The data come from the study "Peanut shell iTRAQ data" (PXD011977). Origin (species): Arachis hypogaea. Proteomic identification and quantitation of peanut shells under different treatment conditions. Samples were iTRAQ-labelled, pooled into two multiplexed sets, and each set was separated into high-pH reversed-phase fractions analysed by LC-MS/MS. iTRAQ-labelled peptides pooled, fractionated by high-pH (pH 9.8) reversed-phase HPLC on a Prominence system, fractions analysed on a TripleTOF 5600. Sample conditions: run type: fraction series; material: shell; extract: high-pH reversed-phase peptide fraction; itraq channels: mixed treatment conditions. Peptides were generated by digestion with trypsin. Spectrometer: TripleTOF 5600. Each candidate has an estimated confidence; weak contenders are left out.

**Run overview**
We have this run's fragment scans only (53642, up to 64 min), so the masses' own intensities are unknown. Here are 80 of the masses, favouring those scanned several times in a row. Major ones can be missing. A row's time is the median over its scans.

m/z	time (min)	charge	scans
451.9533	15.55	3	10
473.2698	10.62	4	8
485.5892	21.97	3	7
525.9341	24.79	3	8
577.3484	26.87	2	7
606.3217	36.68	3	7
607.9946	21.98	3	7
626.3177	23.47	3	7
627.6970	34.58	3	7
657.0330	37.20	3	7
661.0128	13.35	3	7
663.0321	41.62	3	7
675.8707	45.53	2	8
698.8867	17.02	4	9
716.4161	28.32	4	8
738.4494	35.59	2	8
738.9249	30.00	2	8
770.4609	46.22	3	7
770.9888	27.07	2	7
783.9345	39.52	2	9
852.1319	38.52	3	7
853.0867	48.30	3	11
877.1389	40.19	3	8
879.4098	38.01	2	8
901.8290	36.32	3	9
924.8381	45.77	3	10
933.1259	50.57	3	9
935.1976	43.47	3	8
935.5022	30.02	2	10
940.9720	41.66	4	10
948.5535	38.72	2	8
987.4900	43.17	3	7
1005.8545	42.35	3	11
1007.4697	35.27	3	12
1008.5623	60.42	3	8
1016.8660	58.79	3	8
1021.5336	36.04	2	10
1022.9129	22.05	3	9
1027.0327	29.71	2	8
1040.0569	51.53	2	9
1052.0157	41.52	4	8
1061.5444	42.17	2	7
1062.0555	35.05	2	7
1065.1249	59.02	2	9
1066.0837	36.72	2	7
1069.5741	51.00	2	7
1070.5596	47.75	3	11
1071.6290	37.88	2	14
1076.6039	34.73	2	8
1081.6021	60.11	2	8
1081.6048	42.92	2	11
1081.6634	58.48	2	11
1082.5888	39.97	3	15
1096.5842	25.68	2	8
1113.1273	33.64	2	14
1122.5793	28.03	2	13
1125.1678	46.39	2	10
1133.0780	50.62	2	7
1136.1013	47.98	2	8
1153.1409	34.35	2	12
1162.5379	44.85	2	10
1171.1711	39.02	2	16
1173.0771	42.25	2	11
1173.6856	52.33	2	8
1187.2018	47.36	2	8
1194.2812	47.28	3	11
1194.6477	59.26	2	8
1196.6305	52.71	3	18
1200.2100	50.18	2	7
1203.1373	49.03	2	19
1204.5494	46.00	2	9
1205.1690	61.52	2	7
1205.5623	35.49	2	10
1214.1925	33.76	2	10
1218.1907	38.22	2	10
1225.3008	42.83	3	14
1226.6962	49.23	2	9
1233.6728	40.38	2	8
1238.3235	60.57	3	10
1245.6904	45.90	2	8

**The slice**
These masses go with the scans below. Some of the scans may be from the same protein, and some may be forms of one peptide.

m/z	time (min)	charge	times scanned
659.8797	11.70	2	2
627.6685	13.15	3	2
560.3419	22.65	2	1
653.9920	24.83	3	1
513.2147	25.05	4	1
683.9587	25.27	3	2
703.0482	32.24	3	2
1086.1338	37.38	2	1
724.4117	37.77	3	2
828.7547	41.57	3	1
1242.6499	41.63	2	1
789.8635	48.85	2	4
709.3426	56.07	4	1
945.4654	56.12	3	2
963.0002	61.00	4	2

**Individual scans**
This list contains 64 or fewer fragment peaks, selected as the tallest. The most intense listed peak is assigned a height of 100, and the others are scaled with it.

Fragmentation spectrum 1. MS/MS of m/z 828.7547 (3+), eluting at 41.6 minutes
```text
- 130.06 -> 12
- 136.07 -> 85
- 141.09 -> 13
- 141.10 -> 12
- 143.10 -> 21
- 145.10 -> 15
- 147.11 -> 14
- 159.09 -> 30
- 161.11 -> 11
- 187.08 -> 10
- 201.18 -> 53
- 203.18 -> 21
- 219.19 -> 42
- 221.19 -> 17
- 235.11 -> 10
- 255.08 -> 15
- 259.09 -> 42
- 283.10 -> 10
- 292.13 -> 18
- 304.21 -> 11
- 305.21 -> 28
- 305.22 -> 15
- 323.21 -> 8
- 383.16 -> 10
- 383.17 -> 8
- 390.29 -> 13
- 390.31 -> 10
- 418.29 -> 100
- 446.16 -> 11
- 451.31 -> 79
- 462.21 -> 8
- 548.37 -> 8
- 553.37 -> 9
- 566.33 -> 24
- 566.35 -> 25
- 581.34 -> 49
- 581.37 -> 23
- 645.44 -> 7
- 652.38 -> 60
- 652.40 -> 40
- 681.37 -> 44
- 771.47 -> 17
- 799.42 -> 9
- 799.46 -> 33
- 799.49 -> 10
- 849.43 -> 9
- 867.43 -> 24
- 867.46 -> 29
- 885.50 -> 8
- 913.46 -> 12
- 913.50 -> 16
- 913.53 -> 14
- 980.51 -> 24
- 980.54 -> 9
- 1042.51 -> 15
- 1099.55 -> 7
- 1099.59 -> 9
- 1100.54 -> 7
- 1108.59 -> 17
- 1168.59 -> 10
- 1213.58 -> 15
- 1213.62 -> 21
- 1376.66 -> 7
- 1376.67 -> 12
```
Peak annotations:
136.07	imm. Y
159.09	imm. W
390.31	a1
418.29	b1
553.37	a2
566.35	y2
581.37	b2
652.40	b3
681.37	y3
771.47	a4
799.46	b4
849.43	y4-H2O
867.46	y4
913.50	b5
980.54	y5
1099.55	b7
1108.59	y6
1213.62	b8
1376.67	b9
Top candidate: (+304.21)-IYAFNEGNYQLWDDK(+304.21)
Match probability: 99%

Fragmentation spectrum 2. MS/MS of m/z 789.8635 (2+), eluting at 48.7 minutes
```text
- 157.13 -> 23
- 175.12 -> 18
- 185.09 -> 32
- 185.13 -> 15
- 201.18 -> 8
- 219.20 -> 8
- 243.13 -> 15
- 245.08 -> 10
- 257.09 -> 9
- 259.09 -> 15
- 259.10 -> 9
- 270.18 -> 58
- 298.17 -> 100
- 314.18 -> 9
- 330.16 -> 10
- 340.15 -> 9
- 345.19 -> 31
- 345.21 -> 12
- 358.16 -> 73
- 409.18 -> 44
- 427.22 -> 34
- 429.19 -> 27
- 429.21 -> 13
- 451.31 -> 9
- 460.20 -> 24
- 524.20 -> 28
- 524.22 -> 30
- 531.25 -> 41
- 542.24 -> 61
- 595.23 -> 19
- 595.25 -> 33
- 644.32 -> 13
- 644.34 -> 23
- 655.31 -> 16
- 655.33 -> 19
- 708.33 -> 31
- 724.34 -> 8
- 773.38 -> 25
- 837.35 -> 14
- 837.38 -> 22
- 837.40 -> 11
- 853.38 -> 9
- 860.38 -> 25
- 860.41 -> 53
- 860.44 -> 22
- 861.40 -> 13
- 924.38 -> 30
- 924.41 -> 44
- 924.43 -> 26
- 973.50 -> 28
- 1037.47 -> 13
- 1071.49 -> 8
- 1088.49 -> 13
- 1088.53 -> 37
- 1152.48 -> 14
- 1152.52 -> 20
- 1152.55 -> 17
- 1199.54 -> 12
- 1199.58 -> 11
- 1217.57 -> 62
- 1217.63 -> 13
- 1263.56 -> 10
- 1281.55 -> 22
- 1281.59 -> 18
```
Peak annotations:
175.12	y1
185.09	b2
270.18	a3
298.17	b3
330.16	int(LSE)
345.19	y3-CH4SO
358.16	int(IED)
409.18	y3
427.22	b4
531.25	y5-CH4SO
542.24	b5
595.25	y5
655.33	b6
708.33	y6
773.38	y7-CH4SO
837.38	y7
860.41	y8-CH4SO
924.41	y8
1152.52	y10
1152.55	b11-H2O
1217.57	y11-CH4SO
1281.55	y11
Top candidate: (+42.01)-AAIEDLSELADSM(+15.99)R
Match probability: 99%

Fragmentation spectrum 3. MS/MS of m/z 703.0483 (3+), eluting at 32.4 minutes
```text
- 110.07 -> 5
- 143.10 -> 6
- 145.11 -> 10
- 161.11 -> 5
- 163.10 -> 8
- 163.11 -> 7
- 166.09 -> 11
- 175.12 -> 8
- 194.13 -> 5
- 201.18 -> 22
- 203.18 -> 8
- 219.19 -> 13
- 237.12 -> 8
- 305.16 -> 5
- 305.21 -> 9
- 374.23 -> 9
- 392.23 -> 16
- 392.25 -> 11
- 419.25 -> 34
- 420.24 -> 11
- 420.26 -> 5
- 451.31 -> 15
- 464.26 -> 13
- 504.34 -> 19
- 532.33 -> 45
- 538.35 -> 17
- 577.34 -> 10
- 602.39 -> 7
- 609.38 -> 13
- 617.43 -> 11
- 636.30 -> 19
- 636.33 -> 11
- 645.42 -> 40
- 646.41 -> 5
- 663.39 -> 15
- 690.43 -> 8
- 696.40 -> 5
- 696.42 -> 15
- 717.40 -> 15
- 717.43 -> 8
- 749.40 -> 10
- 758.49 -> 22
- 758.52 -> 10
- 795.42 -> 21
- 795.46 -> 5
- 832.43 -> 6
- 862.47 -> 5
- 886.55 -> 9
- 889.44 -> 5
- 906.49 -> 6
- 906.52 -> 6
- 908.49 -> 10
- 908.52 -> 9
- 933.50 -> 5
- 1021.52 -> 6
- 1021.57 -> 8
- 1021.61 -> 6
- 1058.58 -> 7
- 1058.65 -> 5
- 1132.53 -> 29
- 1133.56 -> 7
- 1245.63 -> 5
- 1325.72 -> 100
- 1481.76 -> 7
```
Peak annotations: none
Top candidate: no reliable match

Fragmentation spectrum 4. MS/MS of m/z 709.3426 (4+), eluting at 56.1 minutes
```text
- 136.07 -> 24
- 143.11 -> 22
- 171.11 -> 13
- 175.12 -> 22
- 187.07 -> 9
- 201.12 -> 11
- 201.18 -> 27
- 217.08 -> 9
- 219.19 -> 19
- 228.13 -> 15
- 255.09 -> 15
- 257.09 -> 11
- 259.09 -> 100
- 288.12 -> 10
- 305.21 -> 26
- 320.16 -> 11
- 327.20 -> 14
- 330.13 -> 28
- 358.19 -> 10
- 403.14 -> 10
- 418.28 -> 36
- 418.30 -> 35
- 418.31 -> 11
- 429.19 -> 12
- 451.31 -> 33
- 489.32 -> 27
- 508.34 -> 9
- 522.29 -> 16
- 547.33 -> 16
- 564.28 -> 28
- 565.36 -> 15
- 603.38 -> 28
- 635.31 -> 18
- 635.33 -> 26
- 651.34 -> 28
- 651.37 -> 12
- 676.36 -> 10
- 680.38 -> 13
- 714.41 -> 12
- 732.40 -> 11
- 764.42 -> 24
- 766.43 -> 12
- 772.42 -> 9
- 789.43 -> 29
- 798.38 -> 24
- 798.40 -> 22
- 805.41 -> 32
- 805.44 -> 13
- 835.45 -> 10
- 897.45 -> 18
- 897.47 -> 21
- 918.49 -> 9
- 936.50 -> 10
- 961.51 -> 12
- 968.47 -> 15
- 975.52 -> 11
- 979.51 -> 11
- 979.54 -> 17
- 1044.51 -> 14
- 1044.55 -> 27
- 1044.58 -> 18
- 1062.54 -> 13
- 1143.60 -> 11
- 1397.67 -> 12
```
Peak annotations:
175.12	y1
305.21	intact tag
403.14	int(DTDA)
418.30	b1
489.32	b2
522.29	y4
603.38	b3
651.34	y5
714.41	b4-H2O
764.42	y6
772.42	b5-NH3
789.43	b5
918.49	b6-H2O
936.50	b6
961.51	y8-H2O
979.51	y8
1397.67	y12
Top candidate: (+304.21)-LANEGFDTDAVEASMNTIEFSLR
Match probability: 90%

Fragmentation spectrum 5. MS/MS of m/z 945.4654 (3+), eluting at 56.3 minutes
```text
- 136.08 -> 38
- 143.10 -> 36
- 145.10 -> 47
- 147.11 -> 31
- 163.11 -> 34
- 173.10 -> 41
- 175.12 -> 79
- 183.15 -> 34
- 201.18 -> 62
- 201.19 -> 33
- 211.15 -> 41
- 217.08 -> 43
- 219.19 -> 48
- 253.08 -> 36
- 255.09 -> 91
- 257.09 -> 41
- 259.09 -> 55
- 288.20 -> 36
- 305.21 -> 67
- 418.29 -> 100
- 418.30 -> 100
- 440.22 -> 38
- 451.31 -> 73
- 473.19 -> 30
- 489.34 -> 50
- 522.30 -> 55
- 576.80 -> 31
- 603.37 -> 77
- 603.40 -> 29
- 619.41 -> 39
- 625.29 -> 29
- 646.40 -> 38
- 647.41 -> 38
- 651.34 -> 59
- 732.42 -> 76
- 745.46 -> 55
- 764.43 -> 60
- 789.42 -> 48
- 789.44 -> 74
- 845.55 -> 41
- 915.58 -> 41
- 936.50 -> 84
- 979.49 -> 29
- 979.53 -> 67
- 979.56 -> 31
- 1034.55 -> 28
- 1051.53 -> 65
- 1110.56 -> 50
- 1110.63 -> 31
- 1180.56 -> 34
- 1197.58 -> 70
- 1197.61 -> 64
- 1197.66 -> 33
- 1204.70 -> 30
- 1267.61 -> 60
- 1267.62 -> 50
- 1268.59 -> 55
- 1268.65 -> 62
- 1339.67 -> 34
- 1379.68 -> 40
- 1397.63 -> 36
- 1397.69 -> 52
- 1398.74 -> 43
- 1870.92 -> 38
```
Same neutral mass as scan 4, in a different charge state and at about the same time. The peaks in common include that scan's b5, b6, y1, y4, y5, y6, y8 and y12.
Peak annotations:
175.12	y1
288.20	y2
305.21	intact tag
418.30	b1
489.34	b2
522.30	y4
603.37	b3
651.34	y5
732.42	b4
764.43	y6
789.44	b5
936.50	b6
979.53	y8
1051.53	b7
1110.56	y9
1180.56	y10-NH3
1197.58	y10
1267.61	b9
1268.65	y11
1379.68	y12-H2O
1397.69	y12
Top candidate: (+304.21)-LANEGFDTDAVEASMNTIEFSLR
Match probability: 99%

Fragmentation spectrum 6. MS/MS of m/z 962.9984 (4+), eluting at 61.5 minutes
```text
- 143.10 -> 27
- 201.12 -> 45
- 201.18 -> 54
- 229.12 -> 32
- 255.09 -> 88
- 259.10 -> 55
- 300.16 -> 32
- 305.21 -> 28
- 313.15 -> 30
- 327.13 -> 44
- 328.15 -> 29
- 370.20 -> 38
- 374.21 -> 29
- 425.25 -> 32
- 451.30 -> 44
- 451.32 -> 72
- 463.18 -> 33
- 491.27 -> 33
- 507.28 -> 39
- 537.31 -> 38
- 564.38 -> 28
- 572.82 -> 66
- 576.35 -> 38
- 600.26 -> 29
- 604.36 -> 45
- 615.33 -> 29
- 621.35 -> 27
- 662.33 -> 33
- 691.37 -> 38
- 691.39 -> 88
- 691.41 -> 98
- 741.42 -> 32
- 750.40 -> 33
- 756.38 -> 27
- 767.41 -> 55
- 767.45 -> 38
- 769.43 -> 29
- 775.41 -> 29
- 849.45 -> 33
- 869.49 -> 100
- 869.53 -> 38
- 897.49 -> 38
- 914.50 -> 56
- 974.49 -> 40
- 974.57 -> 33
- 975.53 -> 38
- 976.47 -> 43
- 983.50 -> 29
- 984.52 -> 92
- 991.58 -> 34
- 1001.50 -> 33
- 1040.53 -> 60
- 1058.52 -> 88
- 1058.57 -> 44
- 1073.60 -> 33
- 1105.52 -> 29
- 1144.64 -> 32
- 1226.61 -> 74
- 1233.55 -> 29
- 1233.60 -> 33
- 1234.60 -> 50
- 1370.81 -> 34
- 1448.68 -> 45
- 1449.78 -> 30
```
Peak annotations:
305.21	intact tag
662.33	y5
691.39	b4
775.41	y6
976.47	y8
1001.50	y20-H2O++
1073.60	b7
1105.52	y9
1144.64	b8
1233.60	y11
1234.60	y11 13C
1370.81	b10
1448.68	y14
Top candidate: (+304.21)-ASDIPWVALIGQSVSIATAQSGSAGAENSLETAWR via the M+1 peak
Match probability: 80%

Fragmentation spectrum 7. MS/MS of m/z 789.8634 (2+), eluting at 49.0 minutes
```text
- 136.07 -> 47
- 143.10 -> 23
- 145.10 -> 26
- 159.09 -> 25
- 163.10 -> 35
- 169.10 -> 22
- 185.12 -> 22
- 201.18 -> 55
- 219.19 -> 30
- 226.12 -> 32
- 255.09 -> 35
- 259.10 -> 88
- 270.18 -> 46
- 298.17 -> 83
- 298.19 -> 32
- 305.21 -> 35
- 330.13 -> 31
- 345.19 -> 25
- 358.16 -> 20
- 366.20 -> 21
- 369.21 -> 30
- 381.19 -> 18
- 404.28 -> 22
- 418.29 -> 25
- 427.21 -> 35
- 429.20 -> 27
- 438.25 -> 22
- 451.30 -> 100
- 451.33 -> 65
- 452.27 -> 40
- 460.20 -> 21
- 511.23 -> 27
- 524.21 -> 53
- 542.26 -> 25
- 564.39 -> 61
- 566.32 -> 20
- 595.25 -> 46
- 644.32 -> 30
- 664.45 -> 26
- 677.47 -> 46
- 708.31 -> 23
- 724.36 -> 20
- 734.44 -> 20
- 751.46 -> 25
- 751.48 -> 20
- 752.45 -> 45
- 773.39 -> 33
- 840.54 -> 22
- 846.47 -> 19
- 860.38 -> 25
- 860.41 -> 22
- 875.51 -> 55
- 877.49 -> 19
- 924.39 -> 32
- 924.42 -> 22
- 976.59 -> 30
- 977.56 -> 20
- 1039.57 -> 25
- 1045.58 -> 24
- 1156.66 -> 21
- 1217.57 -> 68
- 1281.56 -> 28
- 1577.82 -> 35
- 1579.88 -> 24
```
Same precursor as scan 2 and at about the same time. The peaks in common include that scan's b4, y5, y8 and y11.
Peak annotations:
270.18	a3
427.21	b4
524.21	y4
595.25	y5
724.36	b7-H2O
860.41	y8-CH4SO
924.42	y8
1217.57	y11-CH4SO
1281.56	y11
Top candidate: (+42.01)-AAIEDLSELADSM(+15.99)R
Match probability: 90%

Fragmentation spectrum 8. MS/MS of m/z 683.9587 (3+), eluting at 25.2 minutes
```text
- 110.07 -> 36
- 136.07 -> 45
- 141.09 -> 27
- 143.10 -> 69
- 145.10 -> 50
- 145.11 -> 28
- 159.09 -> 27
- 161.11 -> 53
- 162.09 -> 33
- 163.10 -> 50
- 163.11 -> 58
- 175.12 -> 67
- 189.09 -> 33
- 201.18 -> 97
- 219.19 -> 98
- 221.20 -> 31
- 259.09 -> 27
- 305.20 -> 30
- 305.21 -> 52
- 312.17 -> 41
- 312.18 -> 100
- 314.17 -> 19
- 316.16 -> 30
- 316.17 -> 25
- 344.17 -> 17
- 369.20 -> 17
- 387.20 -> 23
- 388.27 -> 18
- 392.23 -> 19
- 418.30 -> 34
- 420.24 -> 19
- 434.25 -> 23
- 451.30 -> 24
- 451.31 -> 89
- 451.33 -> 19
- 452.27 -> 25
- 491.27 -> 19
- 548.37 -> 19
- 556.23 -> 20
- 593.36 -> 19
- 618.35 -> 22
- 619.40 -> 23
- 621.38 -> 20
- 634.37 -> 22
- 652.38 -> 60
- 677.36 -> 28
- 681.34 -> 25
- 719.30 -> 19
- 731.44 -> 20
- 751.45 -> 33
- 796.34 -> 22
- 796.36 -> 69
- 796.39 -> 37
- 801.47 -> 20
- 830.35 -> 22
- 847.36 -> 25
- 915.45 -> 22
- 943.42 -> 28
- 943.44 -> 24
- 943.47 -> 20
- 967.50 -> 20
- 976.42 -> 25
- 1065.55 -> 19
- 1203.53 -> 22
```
Peak annotations:
110.07	imm. H
136.07	imm. Y
175.12	y1
305.21	intact tag
312.18	y2
452.27	b1
681.34	b3
719.30	y5
796.39	b4
830.35	y6-NH3
847.36	y6
915.45	a5
943.44	b5
976.42	y7
1203.53	b7
Top candidate: (+304.21)-FNDDFMEQYEDHR
Match probability: 99%

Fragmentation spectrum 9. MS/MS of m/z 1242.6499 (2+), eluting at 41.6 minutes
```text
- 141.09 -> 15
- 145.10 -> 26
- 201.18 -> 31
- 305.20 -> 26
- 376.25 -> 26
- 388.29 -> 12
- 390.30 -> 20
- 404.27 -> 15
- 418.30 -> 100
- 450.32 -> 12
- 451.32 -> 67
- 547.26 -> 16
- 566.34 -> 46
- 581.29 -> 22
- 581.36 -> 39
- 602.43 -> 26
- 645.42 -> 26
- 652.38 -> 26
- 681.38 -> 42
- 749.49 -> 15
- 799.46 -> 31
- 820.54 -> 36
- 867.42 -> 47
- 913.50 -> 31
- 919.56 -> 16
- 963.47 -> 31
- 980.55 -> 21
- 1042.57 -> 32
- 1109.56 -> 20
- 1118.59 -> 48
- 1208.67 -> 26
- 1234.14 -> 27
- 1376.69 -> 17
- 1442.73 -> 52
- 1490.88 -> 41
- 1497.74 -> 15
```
Same neutral mass as scan 1, in a different charge state and at about the same time. Recurring here: that scan's b1, b2, b4, b5, b9, y2, y3 and y5.
Peak annotations:
390.30	a1
418.30	b1
451.32	y1
566.34	y2
581.36	b2
681.38	y3
799.46	b4
913.50	b5
980.55	y5
1042.57	b6
1234.14	precursor-NH3++
1376.69	b9
1442.73	y9
Top candidate: (+304.21)-IYAFNEGNYQLWDDK(+304.21)
Match probability: 99%

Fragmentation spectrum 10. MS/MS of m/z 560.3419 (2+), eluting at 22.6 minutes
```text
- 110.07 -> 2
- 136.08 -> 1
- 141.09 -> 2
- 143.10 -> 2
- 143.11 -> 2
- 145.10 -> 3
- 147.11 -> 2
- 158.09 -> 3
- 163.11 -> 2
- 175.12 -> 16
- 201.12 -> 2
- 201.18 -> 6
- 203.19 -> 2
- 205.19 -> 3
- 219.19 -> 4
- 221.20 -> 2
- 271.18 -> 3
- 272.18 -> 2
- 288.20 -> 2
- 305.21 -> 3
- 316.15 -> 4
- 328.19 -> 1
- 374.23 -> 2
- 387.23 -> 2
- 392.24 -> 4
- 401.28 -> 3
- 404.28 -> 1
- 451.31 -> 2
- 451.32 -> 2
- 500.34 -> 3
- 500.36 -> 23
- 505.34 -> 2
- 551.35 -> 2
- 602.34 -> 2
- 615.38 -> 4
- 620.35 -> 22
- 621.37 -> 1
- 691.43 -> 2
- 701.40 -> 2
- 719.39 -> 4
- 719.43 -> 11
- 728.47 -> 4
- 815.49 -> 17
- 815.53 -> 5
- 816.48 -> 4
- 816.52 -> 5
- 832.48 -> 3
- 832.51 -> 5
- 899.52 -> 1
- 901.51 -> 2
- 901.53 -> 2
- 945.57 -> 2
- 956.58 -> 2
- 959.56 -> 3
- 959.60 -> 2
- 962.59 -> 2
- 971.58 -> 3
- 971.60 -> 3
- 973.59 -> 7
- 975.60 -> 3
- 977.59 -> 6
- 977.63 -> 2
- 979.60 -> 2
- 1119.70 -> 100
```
Peak annotations:
158.09	y1-NH3
175.12	y1
271.18	y2-NH3
288.20	y2
305.21	intact tag
392.24	b1
401.28	y3
500.36	y4
505.34	b2
551.35	precursor-H2O++
602.34	b3-H2O
615.38	y5
620.35	b3
691.43	a4
701.40	b4-H2O
719.43	b4
728.47	y6
832.51	b5
945.57	b6
1119.70	precursor
Top candidate: (+304.21)-SLDVILR
Match probability: 99%

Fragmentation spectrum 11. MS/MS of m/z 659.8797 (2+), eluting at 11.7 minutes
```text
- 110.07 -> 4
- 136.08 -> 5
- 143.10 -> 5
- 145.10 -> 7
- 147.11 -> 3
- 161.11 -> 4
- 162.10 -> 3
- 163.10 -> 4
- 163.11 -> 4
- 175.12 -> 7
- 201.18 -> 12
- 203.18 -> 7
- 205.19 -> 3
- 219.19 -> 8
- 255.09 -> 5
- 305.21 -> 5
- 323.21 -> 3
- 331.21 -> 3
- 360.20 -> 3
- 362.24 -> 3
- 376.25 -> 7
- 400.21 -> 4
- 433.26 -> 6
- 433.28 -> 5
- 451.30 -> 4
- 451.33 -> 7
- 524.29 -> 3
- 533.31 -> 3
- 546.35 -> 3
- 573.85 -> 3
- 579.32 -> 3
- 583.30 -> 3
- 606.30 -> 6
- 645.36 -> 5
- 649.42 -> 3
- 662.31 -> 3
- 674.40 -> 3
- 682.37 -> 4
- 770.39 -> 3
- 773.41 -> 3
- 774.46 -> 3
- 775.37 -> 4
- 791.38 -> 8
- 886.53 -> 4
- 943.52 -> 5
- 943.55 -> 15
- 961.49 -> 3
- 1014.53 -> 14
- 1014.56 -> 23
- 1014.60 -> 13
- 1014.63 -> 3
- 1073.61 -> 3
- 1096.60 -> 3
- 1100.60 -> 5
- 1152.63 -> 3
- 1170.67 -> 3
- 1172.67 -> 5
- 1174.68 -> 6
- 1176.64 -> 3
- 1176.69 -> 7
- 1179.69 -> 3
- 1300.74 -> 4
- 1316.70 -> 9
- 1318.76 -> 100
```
Peak annotations:
175.12	y1
305.21	intact tag
360.20	y3
376.25	b1
433.28	b2
546.35	b3
645.36	y6
674.40	b4
773.41	y7
943.52	y9
1073.61	b8
1318.76	precursor
Top candidate: (+304.21)-AGIQATLNAR
Match probability: 90%

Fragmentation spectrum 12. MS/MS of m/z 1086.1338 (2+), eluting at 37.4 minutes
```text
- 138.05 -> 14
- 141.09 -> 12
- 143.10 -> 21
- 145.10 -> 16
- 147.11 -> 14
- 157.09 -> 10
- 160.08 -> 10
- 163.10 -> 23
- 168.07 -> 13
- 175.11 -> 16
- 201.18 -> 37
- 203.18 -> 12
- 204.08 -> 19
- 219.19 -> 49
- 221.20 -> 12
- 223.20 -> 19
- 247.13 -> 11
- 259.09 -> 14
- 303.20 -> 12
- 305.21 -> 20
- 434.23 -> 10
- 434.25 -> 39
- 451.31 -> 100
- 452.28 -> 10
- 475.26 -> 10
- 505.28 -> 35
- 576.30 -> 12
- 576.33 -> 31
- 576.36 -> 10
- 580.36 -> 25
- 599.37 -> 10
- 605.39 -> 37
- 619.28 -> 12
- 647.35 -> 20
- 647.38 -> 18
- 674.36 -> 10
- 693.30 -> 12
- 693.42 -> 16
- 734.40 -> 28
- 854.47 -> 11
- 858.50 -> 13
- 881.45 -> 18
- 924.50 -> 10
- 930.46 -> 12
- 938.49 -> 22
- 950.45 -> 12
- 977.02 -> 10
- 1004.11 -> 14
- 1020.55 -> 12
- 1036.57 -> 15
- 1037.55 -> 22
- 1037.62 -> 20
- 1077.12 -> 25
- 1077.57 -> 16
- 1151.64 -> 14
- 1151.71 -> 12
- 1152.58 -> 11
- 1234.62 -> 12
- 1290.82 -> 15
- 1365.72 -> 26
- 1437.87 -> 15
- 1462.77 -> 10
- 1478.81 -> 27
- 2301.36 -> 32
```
Peak annotations:
305.21	intact tag
434.25	b1
451.31	y1
505.28	b2
576.33	b3
580.36	y2
647.35	b4
734.40	b5
881.45	b6
938.49	b7
1037.55	b8
1077.12	precursor-H2O++
1234.62	b10-H2O
1290.82	y9
1365.72	b11
1437.87	y10
1478.81	b12
Top candidate: (+304.21)-EAAASFGVNTILLEK(+304.21)
Match probability: 99%

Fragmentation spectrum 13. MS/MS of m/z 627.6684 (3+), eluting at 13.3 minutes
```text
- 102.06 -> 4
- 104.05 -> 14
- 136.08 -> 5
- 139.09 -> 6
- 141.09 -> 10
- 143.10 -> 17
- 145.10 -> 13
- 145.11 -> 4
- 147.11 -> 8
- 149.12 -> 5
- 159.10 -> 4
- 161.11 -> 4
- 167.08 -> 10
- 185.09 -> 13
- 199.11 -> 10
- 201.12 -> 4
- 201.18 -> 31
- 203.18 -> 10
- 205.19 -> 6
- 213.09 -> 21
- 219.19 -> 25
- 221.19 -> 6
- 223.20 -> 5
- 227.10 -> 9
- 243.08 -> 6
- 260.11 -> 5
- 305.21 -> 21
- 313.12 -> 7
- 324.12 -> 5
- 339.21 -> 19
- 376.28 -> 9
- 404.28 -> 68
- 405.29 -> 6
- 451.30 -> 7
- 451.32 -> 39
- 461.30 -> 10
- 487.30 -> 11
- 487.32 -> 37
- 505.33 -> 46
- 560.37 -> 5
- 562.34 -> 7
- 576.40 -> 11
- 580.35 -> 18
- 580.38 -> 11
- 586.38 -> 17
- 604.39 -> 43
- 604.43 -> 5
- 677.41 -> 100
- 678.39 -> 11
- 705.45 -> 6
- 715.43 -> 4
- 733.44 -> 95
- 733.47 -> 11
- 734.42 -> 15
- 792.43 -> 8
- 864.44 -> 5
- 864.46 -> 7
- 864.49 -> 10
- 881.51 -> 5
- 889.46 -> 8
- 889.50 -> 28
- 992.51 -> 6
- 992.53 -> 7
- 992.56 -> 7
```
Peak annotations:
102.06	imm. E
104.05	imm. M
185.09	int(PD-CO)
201.12	int(TV)
213.09	int(PD)
227.10	int(PE)
260.11	int(MQ)
305.21	intact tag
339.21	y3++
376.28	a1
404.28	b1
451.32	y1
487.32	b2-H2O
505.33	b2
562.34	y2-H2O
576.40	a3
580.35	y2
586.38	b3-H2O
604.39	b3
677.41	y3
715.43	b4-H2O
733.44	b4
792.43	y4
864.49	b5
889.50	y5
992.53	b6
Top candidate: (+304.21)-VTVEMQPDPEK(+304.21)
Match probability: 99%

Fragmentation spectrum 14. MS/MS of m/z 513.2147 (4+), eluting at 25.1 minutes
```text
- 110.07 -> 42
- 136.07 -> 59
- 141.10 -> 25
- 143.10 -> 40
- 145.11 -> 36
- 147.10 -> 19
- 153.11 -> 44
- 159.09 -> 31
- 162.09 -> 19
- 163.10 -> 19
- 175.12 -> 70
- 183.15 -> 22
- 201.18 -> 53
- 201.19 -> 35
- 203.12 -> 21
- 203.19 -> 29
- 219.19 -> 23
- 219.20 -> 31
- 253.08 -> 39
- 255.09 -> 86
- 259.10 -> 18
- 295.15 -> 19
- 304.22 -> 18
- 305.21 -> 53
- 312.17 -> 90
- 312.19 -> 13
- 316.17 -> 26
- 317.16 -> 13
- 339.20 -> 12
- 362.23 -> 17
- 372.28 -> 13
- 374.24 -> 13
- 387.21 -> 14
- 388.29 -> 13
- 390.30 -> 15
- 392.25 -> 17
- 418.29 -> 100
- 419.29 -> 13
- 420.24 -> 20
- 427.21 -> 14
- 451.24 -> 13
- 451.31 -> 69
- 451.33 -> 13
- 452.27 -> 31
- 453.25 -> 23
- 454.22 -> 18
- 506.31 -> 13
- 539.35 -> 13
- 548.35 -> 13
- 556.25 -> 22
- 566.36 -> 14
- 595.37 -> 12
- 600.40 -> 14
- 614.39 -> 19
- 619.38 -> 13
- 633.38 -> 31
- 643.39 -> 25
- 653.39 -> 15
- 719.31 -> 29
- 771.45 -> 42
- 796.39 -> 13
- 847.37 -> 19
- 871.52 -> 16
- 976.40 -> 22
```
Same neutral mass as scan 8, at another charge and at about the same time. Shared peaks include scan 8's b4, y1, y2, y5 and y6.
Peak annotations:
110.07	imm. H
136.07	imm. Y
175.12	y1
305.21	intact tag
312.17	y2
427.21	y3
556.25	y4
719.31	y5
796.39	b4
847.37	y6
976.40	y7
Top candidate: (+304.21)-FNDDFMEQYEDHR
Match probability: 99%

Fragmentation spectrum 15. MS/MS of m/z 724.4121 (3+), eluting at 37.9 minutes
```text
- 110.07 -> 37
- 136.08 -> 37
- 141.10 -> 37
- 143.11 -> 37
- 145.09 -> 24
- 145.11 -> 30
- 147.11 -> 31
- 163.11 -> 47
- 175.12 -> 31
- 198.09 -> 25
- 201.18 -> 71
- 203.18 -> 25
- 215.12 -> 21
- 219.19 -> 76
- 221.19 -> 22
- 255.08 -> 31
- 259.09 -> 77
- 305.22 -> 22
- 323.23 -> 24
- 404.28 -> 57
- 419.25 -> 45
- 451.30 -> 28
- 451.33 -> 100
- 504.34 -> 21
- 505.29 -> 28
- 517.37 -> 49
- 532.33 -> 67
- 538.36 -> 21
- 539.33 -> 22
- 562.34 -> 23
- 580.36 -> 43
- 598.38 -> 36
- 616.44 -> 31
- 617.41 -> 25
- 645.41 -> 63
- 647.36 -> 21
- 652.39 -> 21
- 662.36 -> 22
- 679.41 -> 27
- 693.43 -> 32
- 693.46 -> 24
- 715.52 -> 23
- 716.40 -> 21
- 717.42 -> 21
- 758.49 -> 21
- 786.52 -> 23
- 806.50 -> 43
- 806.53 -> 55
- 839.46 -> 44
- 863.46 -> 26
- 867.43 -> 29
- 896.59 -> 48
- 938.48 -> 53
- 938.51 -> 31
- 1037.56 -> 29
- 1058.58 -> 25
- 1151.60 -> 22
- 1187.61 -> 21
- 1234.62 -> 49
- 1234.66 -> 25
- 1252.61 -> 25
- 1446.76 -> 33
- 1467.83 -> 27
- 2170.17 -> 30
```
The same neutral mass as scan 12, in a different charge state. Recurring here: scan 12's b2, b4, b7, b8 and y2.
Peak annotations:
451.30	y5-H2O++
451.33	y1
505.29	b2
562.34	y2-H2O
580.36	y2
647.36	b4
693.46	y3
716.40	b5-H2O
806.53	y4
863.46	b6-H2O
938.48	b7
1037.56	b8
1151.60	b9
1234.62	b10-H2O
Top candidate: (+304.21)-EAAASFGVNTILLEK(+304.21)
Match probability: 99%

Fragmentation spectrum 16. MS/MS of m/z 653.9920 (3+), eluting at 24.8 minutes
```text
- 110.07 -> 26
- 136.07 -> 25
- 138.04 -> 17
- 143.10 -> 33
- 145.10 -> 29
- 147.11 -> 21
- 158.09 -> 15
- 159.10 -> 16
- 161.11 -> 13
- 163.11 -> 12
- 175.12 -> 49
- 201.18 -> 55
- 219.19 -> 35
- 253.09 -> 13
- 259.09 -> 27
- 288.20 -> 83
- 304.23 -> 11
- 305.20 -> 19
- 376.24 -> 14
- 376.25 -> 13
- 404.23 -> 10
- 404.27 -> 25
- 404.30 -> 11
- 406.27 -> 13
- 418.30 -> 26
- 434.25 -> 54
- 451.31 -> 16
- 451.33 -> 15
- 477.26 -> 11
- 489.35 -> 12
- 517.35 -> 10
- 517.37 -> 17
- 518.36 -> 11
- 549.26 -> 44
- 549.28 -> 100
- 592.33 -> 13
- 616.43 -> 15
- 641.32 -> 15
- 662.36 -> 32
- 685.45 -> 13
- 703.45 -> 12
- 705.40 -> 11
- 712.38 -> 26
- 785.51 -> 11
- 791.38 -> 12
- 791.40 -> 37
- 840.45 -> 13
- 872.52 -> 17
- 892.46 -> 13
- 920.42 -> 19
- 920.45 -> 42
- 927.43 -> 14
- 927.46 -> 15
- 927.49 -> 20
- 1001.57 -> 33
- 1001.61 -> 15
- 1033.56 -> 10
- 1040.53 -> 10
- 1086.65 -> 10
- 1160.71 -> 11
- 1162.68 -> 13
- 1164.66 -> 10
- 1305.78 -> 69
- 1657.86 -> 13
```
Peak annotations:
110.07	imm. H
158.09	y1-NH3
175.12	y1
288.20	y2
434.25	b1
549.28	b2
641.32	y5
662.36	b3
712.38	y6
791.40	b4
920.45	b5
927.46	y8
1040.53	y9
Top candidate: (+304.21)-EDLEELSQATHDLR
Match probability: 99%

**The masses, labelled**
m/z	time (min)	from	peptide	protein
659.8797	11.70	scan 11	(+304.21)-AGIQATLNAR	DNA replication licensing factor MCM6 (A0A445DIN1)
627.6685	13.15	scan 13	(+304.21)-VTVEMQPDPEK(+304.21)	Peptidase M16C associated domain-containing protein (A0A445BKQ6)
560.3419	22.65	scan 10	(+304.21)-SLDVILR	DNA replication licensing factor MCM6 (A0A445DIN1)
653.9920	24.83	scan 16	(+304.21)-EDLEELSQATHDLR	Peptidase M16C associated domain-containing protein (A0A445BKQ6)
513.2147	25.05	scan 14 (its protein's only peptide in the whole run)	(+304.21)-FNDDFMEQYEDHR	Aminotransferase class I/classII large domain-containing protein (A0A444Z767) (rests on one peptide)
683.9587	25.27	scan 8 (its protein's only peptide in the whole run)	(+304.21)-FNDDFMEQYEDHR	Aminotransferase class I/classII large domain-containing protein (A0A444Z767) (rests on one peptide)
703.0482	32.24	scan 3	unlabelled	-
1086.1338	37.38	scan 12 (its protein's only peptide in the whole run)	(+304.21)-EAAASFGVNTILLEK(+304.21)	Methylcrotonoyl-CoA carboxylase subunit alpha (A0A445EFE9) (rests on one peptide)
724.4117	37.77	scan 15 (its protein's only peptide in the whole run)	(+304.21)-EAAASFGVNTILLEK(+304.21)	Methylcrotonoyl-CoA carboxylase subunit alpha (A0A445EFE9) (rests on one peptide)
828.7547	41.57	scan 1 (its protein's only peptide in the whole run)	(+304.21)-IYAFNEGNYQLWDDK(+304.21)	fructose-bisphosphatase (A0A445DGE4) (rests on one peptide)
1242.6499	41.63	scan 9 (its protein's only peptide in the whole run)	(+304.21)-IYAFNEGNYQLWDDK(+304.21)	fructose-bisphosphatase (A0A445DGE4) (rests on one peptide)
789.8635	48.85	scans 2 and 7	(+42.01)-AAIEDLSELADSM(+15.99)R	dynamin GTPase (A0A445C0J8)
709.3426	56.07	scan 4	(+304.21)-LANEGFDTDAVEASMNTIEFSLR	Peptidase M16C associated domain-containing protein (A0A445BKQ6)
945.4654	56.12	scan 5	(+304.21)-LANEGFDTDAVEASMNTIEFSLR	Peptidase M16C associated domain-containing protein (A0A445BKQ6)
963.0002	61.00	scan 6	(+304.21)-ASDIPWVALIGQSVSIATAQSGSAGAENSLETAWR via the M+1 peak (uncertain)	dynamin GTPase (A0A445C0J8), if the peptide is right

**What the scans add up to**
- Scans 4, 5, 13 and 16: 3 peptides of Peptidase M16C associated domain-containing protein (Ahy_A09g044769, A0A445BKQ6). These scans cover residues 478-500, 568-578 and 600-613 of its 1086 residues.
- Scans 10 and 11: 2 peptides of DNA replication licensing factor MCM6 (Ahy_A04g020726, A0A445DIN1). These scans cover residues 219-225 and 519-528 of its 870 residues.